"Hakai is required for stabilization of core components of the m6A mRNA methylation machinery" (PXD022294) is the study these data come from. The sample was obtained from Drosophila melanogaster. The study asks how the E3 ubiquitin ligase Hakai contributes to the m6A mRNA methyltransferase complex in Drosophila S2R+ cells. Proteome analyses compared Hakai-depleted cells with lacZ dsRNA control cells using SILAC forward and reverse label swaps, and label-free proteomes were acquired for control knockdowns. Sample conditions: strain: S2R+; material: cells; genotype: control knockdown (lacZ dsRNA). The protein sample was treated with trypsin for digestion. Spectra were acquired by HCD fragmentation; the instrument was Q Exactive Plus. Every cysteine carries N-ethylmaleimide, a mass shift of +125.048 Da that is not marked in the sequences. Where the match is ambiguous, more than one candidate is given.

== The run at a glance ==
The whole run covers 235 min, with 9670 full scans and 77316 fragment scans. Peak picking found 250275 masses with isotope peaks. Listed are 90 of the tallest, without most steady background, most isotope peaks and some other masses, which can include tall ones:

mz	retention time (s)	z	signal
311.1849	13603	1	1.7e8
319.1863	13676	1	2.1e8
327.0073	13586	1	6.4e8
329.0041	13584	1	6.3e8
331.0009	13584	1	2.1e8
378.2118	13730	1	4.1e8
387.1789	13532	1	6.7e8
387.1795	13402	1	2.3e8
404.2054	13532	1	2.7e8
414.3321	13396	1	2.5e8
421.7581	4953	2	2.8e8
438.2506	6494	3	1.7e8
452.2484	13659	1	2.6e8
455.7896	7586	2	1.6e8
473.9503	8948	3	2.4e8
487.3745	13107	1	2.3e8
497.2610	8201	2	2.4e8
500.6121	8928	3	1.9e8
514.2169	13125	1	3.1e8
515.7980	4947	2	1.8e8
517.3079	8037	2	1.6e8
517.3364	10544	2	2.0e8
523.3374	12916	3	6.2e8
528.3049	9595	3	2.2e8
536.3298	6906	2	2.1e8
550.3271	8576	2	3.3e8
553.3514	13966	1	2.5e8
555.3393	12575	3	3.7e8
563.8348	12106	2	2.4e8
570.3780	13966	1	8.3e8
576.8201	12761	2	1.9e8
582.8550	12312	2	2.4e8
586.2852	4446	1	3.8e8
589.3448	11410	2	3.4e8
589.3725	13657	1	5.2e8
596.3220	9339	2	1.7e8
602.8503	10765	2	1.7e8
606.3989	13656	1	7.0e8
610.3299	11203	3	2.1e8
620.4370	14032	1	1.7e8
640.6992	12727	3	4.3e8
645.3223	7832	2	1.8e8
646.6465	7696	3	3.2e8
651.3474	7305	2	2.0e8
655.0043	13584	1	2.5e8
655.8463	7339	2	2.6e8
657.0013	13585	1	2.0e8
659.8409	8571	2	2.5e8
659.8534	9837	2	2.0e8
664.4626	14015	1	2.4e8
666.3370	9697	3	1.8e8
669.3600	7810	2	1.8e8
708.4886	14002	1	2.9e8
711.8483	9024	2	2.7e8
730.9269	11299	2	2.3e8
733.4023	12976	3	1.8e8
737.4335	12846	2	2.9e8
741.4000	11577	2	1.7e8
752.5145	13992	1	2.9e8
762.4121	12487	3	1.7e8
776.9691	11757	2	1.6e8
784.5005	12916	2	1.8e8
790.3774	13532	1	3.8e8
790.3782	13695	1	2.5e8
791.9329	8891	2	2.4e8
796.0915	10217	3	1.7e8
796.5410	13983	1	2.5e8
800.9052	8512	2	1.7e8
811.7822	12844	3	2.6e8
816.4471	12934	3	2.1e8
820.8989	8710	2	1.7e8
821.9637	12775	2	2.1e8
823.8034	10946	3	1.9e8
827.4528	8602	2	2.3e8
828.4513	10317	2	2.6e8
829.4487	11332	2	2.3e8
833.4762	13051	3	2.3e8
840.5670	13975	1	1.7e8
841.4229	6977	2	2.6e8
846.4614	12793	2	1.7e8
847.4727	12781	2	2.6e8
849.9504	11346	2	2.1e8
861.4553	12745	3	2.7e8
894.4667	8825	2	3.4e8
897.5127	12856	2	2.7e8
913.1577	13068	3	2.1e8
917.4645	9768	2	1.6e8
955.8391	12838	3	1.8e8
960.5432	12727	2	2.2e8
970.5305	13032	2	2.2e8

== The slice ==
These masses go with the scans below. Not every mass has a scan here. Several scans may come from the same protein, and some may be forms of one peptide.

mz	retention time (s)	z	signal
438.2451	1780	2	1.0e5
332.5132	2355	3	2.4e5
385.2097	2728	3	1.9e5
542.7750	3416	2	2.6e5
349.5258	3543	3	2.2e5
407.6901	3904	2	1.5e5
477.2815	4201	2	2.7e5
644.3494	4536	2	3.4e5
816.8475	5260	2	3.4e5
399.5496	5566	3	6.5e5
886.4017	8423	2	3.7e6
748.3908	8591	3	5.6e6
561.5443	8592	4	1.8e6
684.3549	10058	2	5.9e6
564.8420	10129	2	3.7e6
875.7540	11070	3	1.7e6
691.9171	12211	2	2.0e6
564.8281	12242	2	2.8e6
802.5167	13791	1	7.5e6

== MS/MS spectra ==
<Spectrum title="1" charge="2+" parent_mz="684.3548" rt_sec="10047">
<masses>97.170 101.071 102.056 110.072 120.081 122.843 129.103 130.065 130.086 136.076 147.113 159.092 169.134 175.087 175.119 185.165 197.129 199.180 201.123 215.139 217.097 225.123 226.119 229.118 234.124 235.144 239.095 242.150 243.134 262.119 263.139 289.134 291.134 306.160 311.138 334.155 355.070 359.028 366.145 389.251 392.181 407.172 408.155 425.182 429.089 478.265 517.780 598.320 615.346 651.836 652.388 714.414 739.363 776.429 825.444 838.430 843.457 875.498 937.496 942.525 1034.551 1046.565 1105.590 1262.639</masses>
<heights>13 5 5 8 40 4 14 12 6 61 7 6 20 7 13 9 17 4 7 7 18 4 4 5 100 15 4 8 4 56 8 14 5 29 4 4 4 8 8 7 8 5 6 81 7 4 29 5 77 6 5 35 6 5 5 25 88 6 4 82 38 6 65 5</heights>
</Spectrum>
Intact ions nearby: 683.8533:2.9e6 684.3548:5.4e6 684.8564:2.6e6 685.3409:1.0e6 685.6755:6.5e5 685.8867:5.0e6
Best candidate: WFPVVETNTFK
Estimated confidence: strong, 90%
Matched peaks:
immonium F 120.081
y9 1034.551
y9²⁺ 517.780
a2 306.160
y7 838.430
y1-H2O 129.103
y1 147.113
y6 739.363
y1-NH3 130.086
immonium W 159.092
immonium E 102.056
b2 334.155
y8 937.496
Probably mixed in: NFYVEVPELTR, charge 2, m/z 683.85; its peaks: y1 175.119, b2 262.119, y3 389.251, b3 425.182, y5 615.346, y6 714.414, y7 843.457, y8 942.525, y9 1105.590

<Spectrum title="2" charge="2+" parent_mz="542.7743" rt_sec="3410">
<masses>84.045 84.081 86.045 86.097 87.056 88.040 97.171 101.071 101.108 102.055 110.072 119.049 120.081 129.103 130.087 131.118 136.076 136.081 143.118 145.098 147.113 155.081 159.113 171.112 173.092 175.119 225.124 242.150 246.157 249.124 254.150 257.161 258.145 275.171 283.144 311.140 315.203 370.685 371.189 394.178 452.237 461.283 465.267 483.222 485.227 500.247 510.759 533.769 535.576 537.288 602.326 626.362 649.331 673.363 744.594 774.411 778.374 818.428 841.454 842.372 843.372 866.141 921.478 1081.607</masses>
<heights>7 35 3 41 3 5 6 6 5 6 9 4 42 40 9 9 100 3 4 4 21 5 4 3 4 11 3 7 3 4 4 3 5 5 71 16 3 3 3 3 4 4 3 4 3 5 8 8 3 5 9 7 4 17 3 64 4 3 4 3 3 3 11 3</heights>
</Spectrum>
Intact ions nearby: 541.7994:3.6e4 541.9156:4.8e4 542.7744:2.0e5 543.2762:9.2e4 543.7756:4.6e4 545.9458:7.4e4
Best candidate: YFTANNVQK
Estimated confidence: very strong, 99%
Matched peaks:
immonium Y 136.076
a2 283.144
y7 774.411
immonium F 120.081
y1-H2O 129.103
immonium K-NH3 84.081
y1 147.113
y6 673.363
b2 311.140
y8 921.478
y1-NH3 130.087
y5 602.326
p-H2O²⁺ 533.769
immonium Q-NH3 84.045
immonium Q 101.071
y2-NH3 258.145
y2 275.171
internal-TA-H2O 155.081
immonium K 101.108
b4 483.222
internal-FT 249.124
internal-TA 173.092
internal-TA-CO 145.098
y8-H2O²⁺ 452.237
y2-H2O 257.161
b3-H2O 394.178
immonium N 87.056

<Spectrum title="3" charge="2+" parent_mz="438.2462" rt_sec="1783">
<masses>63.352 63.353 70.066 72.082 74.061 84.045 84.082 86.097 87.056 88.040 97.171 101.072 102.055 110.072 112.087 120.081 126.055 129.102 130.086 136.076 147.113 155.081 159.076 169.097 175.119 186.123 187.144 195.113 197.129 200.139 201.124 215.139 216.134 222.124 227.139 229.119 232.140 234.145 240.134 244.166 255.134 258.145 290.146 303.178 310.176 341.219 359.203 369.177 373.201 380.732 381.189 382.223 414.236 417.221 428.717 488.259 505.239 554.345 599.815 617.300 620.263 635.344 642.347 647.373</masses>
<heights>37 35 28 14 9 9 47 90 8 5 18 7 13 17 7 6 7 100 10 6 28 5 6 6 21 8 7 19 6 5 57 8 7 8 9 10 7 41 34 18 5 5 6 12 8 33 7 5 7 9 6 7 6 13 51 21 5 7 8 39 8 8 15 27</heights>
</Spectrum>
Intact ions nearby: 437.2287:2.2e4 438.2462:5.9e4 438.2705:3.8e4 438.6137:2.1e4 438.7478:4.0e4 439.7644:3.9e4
Best candidate: DIGKIDSK
Estimated confidence: very strong, 99%
Matched peaks:
y1-H2O 129.102
immonium L/I 86.097
a2 201.124
immonium K-NH3 84.082
y2 234.145
y1 147.113
y6 647.373
b6 642.347
y1-NH3 130.086
b2 229.119
y7²⁺ 380.732
y2-H2O 216.134
b4 414.236
a3 258.145
a1 88.040

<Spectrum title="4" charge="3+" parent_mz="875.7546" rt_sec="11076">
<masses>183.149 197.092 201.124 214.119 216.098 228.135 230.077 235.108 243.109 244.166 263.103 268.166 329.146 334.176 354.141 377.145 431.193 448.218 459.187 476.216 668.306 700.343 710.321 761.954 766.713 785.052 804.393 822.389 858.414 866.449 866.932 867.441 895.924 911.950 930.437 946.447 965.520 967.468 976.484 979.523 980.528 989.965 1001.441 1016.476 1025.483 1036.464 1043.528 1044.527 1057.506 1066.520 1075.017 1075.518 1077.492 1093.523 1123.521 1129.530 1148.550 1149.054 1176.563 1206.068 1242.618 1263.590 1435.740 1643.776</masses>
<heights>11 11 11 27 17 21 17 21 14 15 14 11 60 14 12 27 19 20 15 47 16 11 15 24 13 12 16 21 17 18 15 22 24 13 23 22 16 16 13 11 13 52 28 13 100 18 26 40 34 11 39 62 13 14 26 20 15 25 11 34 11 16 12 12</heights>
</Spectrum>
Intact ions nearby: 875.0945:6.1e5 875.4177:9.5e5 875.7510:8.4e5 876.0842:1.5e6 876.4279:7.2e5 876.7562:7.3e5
Best candidate: not identified

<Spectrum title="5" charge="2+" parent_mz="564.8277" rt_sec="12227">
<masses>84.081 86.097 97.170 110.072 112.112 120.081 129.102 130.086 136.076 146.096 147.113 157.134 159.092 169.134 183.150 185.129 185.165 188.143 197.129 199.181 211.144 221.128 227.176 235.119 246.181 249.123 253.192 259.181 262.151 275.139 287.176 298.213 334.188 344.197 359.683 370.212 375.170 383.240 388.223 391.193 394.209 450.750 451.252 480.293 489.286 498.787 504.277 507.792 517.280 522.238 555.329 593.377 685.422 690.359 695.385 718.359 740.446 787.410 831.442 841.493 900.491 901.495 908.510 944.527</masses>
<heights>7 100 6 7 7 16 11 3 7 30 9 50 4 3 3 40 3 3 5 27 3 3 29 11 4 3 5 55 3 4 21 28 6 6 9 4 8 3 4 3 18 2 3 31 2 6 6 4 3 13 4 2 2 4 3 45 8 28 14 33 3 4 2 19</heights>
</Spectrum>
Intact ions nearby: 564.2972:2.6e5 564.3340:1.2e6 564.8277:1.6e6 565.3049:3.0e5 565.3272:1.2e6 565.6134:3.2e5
Best candidate: AILLPVFCK
Estimated confidence: very strong, 99%
Matched peaks:
immonium L/I 86.097
a2 157.134
y5 718.359
b2 185.129
internal-IL 227.176
b3 298.213
internal-IL-CO 199.181
y7 944.527
immonium F 120.081
y6 831.442
y3 522.238
y1-H2O 129.102
y1 147.113
y5²⁺ 359.683
y2 375.170
immonium K-NH3 84.081
internal-PVF 344.197
internal-PV 197.129
y1-NH3 130.086
internal-LP 211.144
internal-PV-CO 169.134
internal-LP-CO 183.150

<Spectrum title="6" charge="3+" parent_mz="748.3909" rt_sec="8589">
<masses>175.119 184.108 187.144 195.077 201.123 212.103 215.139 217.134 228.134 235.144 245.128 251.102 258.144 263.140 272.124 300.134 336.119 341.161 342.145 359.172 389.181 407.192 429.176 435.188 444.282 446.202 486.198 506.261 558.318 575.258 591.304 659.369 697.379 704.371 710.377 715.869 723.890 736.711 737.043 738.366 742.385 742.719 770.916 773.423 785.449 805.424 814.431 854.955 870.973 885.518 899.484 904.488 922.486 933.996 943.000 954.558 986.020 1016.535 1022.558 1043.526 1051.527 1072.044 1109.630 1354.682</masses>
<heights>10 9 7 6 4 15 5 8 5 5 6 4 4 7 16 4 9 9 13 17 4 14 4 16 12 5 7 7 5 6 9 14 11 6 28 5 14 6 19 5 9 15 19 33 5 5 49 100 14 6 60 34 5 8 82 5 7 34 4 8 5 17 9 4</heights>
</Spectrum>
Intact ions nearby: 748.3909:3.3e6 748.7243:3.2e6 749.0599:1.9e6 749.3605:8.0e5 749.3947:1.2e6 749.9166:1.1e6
Best candidate: NPFSGLSFNTRPSLGHSPSIK
Estimated confidence: strong, 90%
Matched peaks:
y18²⁺ 943.000
y17²⁺ 899.484
y15²⁺ 814.431
y19²⁺ 1016.535
y20³⁺ 710.377
y14²⁺ 770.916
b3 359.172
internal-SPS 272.124
b2 212.103
p-NH3³⁺ 742.719
y16²⁺ 870.973
b3-NH3 342.145
y4 444.282
y13²⁺ 697.379
p-H2O³⁺ 742.385
a2 184.108
b3-H2O 341.161
y18-H2O²⁺ 933.996
internal-PF-CO 217.134
b5-NH3 486.198
b2-NH3 195.077
internal-PF 245.128
y15-H2O²⁺ 805.424
b4 446.202
b4-NH3 429.176
internal-PFSG 389.181
internal-SGL 258.144
internal-LS 201.123
y10 1022.558

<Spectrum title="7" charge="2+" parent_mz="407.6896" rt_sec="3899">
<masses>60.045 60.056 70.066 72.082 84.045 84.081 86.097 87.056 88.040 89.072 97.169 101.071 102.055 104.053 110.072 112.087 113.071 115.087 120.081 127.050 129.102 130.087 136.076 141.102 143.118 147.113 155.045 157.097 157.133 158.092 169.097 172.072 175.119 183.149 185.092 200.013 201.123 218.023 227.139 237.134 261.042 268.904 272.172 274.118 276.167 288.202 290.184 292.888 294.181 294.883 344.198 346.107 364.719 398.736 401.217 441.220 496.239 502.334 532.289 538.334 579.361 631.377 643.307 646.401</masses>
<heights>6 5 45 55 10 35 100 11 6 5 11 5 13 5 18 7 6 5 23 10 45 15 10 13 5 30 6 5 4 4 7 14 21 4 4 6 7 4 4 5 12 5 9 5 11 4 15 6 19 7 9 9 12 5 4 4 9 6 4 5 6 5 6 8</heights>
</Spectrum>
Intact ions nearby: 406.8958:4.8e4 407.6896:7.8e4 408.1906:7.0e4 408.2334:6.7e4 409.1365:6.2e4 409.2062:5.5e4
Best candidate: GNFSDFK
Estimated confidence: moderate, 70%
Matched peaks:
y1-H2O 129.102
immonium K-NH3 84.081
y1 147.113
immonium F 120.081
y2 294.181
y1-NH3 130.087
b2 172.072
immonium N 87.056
y4 496.239
y5 643.307
immonium S 60.045
b2-NH3 155.045
immonium D 88.040

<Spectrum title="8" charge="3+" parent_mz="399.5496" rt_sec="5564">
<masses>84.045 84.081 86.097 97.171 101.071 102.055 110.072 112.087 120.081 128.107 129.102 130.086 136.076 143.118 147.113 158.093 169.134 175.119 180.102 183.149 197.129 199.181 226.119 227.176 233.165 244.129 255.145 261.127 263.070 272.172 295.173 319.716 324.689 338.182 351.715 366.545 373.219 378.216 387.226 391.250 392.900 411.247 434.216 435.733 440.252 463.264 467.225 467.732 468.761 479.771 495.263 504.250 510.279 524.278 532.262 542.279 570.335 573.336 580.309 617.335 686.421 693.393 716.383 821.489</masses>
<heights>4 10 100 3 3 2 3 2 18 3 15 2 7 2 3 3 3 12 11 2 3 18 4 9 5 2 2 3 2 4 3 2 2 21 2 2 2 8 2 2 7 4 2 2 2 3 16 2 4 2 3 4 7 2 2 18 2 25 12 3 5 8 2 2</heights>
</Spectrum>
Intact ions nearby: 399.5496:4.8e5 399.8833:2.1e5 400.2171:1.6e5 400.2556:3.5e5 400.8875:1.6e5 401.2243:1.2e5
Best candidate: LM(ox)DKLLEYR
Estimated confidence: very strong, 99%
Matched peaks:
immonium L/I 86.097
y2 338.182
y8²⁺ 542.279
internal-LL-CO 199.181
y3 467.225
y4 580.309
y1 175.119
immonium K-NH3 84.081
internal-LL 227.176
y5 693.393
p-CH4SO³⁺ 378.216
y8-CH4SO²⁺ 510.279
immonium Y 136.076
immonium E-H2O 84.045
y7²⁺ 468.761
y6²⁺ 411.247
b4 504.250
b2-CH4SO 197.129
b5 617.335
y1-NH3 158.093
b2 261.127
internal-DK 244.129
immonium E 102.055
y6 821.489
immonium R-NH3 112.087
b4-CH4SO 440.252
internal-M(ox)D 263.070

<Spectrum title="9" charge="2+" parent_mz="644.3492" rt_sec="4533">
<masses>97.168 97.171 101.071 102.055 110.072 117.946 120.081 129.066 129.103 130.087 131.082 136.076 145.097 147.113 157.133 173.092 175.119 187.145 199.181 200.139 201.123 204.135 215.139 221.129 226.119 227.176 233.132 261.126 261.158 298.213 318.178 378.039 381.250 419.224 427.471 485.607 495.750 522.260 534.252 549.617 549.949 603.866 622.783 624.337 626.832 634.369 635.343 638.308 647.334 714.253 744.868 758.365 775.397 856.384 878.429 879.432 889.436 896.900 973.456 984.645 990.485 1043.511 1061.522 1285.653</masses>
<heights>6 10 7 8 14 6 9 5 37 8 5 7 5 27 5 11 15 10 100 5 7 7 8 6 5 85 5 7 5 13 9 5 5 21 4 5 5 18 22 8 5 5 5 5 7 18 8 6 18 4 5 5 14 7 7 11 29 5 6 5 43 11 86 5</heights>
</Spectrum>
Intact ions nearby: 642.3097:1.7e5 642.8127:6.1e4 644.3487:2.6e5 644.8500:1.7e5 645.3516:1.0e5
Best candidate: LLATNQIDTGNK
Estimated confidence: very strong, 99%
Matched peaks:
a2 199.181
y10 1061.522
b2 227.176
y9 990.485
y1-H2O 129.103
y8 889.436
y1 147.113
y5 534.252
y4 419.224
y6 647.334
y10-H2O²⁺ 522.260
y7 775.397
b3 298.213
y10-H2O 1043.511
internal-AT 173.092
y3 318.178
y1-NH3 130.087
p-H2O²⁺ 635.343
immonium Q 101.071
y9-NH3 973.456
y7-NH3 758.365
y2 261.158
y9²⁺ 495.750
internal-AT-CO 145.097
b4-H2O 381.250
b6-NH3 624.337

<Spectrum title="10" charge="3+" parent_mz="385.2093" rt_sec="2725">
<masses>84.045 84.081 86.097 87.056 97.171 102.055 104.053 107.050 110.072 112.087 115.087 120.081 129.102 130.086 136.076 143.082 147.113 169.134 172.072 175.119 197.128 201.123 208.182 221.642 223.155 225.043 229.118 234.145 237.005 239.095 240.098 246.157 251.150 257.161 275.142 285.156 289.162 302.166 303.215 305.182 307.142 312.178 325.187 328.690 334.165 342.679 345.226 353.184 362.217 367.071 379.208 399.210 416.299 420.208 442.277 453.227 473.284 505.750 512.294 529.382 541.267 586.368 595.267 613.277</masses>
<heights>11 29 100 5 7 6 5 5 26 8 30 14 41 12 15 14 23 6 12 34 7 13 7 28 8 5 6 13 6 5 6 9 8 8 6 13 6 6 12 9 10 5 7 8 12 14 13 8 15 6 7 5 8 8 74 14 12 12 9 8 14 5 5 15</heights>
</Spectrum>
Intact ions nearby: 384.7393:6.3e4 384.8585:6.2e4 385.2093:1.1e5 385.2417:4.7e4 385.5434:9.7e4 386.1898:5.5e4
Best candidate: LM(ox)HTNVPVAR
Estimated confidence: very strong, 98%
Matched peaks:
immonium L/I 86.097
y4 442.277
y1 175.119
y4²⁺ 221.642
immonium H 110.072
b5 613.277
y3 345.226
b5²⁺ 307.142
y2 246.157
immonium R-NH3 112.087
b2-CH4SO 197.128
p-H2O³⁺ 379.208
immonium N 87.056
b5-H2O 595.267
immonium M 104.053

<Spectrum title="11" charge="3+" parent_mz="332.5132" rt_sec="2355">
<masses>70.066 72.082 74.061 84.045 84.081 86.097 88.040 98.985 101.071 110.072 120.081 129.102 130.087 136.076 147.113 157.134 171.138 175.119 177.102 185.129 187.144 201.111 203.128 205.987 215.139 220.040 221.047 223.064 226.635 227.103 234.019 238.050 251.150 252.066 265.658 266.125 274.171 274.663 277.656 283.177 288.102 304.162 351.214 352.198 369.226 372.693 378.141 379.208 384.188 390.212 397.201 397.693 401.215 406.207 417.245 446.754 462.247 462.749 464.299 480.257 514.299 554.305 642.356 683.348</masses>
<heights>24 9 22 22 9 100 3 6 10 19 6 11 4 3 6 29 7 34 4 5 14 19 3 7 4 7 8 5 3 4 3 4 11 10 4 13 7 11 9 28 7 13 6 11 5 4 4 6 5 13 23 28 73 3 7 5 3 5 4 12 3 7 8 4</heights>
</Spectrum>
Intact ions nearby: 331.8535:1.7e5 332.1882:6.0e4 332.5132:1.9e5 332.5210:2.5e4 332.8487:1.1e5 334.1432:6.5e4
Best candidate: ALQEHLER
Estimated confidence: very strong, 99%
Matched peaks:
immonium L/I 86.097
y1 175.119
a2 157.134
y6-NH3²⁺ 397.693
y6-H2O²⁺ 397.201
immonium E-H2O 84.045
immonium H 110.072
y2 304.162
immonium Q 101.071
y4²⁺ 277.656
y4 554.305
y3 417.245
b2 185.129
y7²⁺ 462.749
y5 683.348
y6²⁺ 406.207
Probably mixed in: TLHQIPER, charge 3, m/z 331.85; its peaks: b2 215.139, b3 352.198, y3 401.215, b4 480.257, y4 514.299, y5 642.356

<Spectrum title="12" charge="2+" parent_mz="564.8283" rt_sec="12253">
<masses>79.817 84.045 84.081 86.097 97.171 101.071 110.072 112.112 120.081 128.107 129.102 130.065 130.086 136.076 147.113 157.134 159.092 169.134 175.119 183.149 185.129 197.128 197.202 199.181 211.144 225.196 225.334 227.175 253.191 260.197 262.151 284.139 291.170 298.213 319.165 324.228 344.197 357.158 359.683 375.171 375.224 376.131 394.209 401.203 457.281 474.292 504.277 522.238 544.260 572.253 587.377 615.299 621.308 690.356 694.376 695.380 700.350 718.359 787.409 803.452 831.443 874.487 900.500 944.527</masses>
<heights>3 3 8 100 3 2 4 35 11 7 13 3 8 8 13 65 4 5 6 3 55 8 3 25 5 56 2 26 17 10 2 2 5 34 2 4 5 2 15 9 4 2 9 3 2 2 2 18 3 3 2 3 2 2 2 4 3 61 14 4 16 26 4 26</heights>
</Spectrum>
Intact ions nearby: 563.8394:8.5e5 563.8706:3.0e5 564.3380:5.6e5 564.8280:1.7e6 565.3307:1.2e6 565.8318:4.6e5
Same precursor as scan 5 and at about the same time. The peaks in common include that scan's b3, y1, y2, y3, y5, y5²⁺, y6 and y7.
Best candidate: AILLPVFCK
Estimated confidence: very strong, 99%
Matched peaks:
immonium L/I 86.097
a2 157.134
y5 718.359
b2 185.129
b3 298.213
internal-IL 227.175
y7 944.527
internal-IL-CO 199.181
y3 522.238
y6 831.443
y5²⁺ 359.683
y1-H2O 129.102
y1 147.113
immonium F 120.081
y2 375.171
internal-PV 197.128
y1-NH3 130.086
immonium K-NH3 84.081
internal-PV-CO 169.134
internal-LP 211.144
internal-PVF 344.197
internal-LLP 324.228
internal-LP-CO 183.149
internal-PVFC 572.253
y4 621.308
internal-LPVF 457.281
internal-FC 376.131
y2-H2O 357.158

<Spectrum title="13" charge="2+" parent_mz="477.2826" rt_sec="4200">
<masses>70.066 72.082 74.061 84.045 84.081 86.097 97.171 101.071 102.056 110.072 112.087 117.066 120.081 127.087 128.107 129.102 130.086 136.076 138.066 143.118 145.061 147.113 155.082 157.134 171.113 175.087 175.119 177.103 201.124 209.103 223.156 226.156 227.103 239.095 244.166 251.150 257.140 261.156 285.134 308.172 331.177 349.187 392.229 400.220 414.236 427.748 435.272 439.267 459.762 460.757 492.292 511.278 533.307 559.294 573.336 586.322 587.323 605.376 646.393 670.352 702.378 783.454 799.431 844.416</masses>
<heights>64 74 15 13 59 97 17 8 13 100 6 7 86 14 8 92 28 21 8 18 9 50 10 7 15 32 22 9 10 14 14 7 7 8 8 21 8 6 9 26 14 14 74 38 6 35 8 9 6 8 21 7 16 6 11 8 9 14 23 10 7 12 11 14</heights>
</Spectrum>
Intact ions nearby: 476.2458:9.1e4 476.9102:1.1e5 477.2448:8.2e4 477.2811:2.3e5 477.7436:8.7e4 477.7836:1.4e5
Best candidate: IGHAFALPK
Estimated confidence: strong, 85%
Matched peaks:
immonium H 110.072
immonium L/I 86.097
y1-H2O 129.102
immonium F 120.081
y7²⁺ 392.229
immonium P 70.066
immonium K-NH3 84.081
y1 147.113
y1-NH3 130.086
b3 308.172
y6 646.393
a2 143.118
b2 171.113
internal-HA 209.103
y7 783.454
y2 244.166
y2-H2O 226.156

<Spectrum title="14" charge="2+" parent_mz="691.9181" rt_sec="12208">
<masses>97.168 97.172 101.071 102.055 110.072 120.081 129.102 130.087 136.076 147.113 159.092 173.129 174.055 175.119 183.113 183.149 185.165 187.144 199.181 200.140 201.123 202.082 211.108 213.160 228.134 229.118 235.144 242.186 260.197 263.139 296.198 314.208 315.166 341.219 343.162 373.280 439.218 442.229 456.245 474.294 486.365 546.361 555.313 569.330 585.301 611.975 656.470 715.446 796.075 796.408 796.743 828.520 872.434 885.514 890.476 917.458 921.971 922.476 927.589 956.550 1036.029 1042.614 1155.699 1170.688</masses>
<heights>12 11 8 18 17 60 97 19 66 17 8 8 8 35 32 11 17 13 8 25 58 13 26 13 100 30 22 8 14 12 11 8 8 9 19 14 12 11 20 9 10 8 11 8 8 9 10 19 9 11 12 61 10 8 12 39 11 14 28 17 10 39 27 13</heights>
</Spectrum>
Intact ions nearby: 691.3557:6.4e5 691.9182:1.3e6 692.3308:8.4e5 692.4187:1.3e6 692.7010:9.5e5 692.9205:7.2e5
Best candidate: LNLDVGDAVIILK
Estimated confidence: very strong, 99%
Matched peaks:
b2 228.134
y1-H2O 129.102
y8 828.520
y10 1042.614
y9 927.589
y11 1155.699
b2-NH3 211.108
a2 200.140
b4 456.245
internal-NLD 343.162
y1-NH3 130.087
y1 147.113
y3 373.280
y2 260.197
b4-NH3 439.218
internal-NLDV 442.229
b5 555.313
y6 656.470
y4 486.365
b3 341.219
y2-H2O 242.186

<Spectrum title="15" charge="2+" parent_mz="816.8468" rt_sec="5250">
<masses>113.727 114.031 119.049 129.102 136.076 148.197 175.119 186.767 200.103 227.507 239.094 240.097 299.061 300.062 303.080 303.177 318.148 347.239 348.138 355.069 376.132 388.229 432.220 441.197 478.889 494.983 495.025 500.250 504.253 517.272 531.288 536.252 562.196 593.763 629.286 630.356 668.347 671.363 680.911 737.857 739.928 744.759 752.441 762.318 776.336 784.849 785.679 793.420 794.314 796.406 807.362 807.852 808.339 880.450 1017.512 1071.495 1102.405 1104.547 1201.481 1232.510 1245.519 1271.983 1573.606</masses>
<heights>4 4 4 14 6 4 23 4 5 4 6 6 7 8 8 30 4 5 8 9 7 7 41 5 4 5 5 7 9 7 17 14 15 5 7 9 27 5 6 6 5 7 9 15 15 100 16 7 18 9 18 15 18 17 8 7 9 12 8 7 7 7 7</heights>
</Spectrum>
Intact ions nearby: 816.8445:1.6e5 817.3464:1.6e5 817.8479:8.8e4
Best candidate: CFADM(ox)QQHVEQR
Estimated confidence: very strong, 99%
Matched peaks:
p-CH4SO²⁺ 784.849
y3 432.220
y2 303.177
y5 668.347
y1 175.119
p-NH3²⁺ 808.339
y4 531.288
b4 562.196
y8²⁺ 536.252
y8-CH4SO²⁺ 504.253
b8 1102.405
y6 796.406
a2 348.138
b9 1201.481
y10²⁺ 629.286
y8 1071.495
b2 376.132
y9²⁺ 593.763

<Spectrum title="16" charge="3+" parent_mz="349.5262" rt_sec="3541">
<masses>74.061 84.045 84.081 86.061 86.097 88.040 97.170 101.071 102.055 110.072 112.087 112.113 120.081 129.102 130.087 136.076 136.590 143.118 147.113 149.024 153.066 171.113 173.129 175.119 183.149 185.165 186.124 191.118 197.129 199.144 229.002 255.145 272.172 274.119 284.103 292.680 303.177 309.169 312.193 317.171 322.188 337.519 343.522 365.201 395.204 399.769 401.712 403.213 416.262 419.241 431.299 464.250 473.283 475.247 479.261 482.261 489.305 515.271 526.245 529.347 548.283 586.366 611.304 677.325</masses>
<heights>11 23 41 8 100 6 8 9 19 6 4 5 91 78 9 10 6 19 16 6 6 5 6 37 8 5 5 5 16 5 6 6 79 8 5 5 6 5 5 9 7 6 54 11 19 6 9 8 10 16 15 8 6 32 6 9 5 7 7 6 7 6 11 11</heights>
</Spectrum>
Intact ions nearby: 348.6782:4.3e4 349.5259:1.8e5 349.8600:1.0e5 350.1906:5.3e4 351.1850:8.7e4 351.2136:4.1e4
Best candidate: QIKEEFPR
Estimated confidence: very strong, 99%
Matched peaks:
immonium L/I 86.097
immonium F 120.081
y2 272.172
p-H2O³⁺ 343.522
immonium K-NH3 84.081
y1 175.119
immonium E-H2O 84.045
immonium E 102.055
y3 419.241
y5 677.325
b5-NH3 611.304
a1 101.071
b4-NH3 482.261
y6²⁺ 403.213
y4 548.283
y2-NH3 255.145
y2²⁺ 136.590
immonium R-NH3 112.087

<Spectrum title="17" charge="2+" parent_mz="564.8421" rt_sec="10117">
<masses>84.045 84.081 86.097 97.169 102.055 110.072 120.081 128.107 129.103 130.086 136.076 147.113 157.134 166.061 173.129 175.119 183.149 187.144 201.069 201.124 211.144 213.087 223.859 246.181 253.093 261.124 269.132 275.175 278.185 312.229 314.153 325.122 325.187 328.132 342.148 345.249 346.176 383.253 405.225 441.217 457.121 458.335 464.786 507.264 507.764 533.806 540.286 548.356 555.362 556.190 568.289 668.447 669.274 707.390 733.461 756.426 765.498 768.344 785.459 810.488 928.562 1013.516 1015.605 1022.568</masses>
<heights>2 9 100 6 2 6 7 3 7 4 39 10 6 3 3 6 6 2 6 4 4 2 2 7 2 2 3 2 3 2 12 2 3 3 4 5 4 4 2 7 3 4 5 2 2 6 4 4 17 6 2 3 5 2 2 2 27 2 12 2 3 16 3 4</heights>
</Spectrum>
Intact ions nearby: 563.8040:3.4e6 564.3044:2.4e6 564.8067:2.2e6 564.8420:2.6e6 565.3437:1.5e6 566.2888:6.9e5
Best candidate: ISYPLPGILR
Estimated confidence: very strong, 99%
Matched peaks:
immonium L/I 86.097
immonium Y 136.076
y7 765.498
y5 555.362
internal-PL-CO 183.149
y1 175.119
y8²⁺ 464.786
y7²⁺ 383.253
b2 201.124
internal-PL 211.144
b3-H2O 346.176
y6 668.447
y8 928.562
y5²⁺ 278.185
a2 173.129
internal-YP 261.124
Probably mixed in: ICCVIVVK, charge 2, m/z 563.80; its peaks: y1 147.113, y2 246.181, b2 342.148, y3 345.249, y4 458.335, b4 669.274, y6 785.459, y7 1013.516

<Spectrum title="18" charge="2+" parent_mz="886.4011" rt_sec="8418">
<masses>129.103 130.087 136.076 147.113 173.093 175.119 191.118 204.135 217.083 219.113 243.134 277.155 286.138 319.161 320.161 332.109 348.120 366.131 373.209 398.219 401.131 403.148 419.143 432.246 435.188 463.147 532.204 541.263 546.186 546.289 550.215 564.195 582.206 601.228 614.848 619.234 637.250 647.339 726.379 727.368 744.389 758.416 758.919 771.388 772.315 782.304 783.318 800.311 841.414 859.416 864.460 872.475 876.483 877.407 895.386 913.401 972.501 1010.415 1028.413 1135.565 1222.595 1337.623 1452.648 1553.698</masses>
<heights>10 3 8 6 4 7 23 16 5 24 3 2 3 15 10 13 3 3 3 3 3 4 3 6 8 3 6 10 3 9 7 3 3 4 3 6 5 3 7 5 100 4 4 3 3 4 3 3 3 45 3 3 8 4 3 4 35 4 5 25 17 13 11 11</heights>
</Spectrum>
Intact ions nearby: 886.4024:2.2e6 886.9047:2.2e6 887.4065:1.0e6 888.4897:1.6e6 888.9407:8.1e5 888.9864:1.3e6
Best candidate: no confident match

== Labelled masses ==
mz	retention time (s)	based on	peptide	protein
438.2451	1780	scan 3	DIGKIDSK	mbc
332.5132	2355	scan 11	ALQEHLER	mbc
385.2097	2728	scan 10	LM(ox)HTNVPVAR	mbc
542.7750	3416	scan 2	YFTANNVQK	mbc
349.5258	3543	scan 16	QIKEEFPR	mbc
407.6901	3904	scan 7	GNFSDFK (uncertain)	mbc, if the peptide is right
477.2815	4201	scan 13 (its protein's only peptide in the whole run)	IGHAFALPK	Adgf-D (rests on one peptide)
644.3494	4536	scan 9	LLATNQIDTGNK	mbc
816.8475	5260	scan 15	CFADM(ox)QQHVEQR	mbc
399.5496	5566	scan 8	LM(ox)DKLLEYR	mbc
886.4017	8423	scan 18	unknown	-
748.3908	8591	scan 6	NPFSGLSFNTRPSLGHSPSIK	mbc
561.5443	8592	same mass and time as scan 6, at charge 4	NPFSGLSFNTRPSLGHSPSIK	mbc
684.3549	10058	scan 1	WFPVVETNTFK	mbc
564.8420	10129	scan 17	ISYPLPGILR	mbc
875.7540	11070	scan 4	unknown	-
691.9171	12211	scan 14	LNLDVGDAVIILK	mbc
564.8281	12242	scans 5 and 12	AILLPVFCK	mbc
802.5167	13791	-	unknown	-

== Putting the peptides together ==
- Scans 1, 2, 3, 5, 6, 8, 9, 10, 11, 12, 14, 15, 16 and 17: 13 peptides of Myoblast city, isoform B (mbc, A0A0B4K7Q6). These scans cover residues 30-42, 144-155, 392-399, 413-430, 883-891, 1259-1267, 1512-1520, 1551-1571, 1677-1696 and 1759-1779 of its 2008 residues. Scan 7 may belong here too.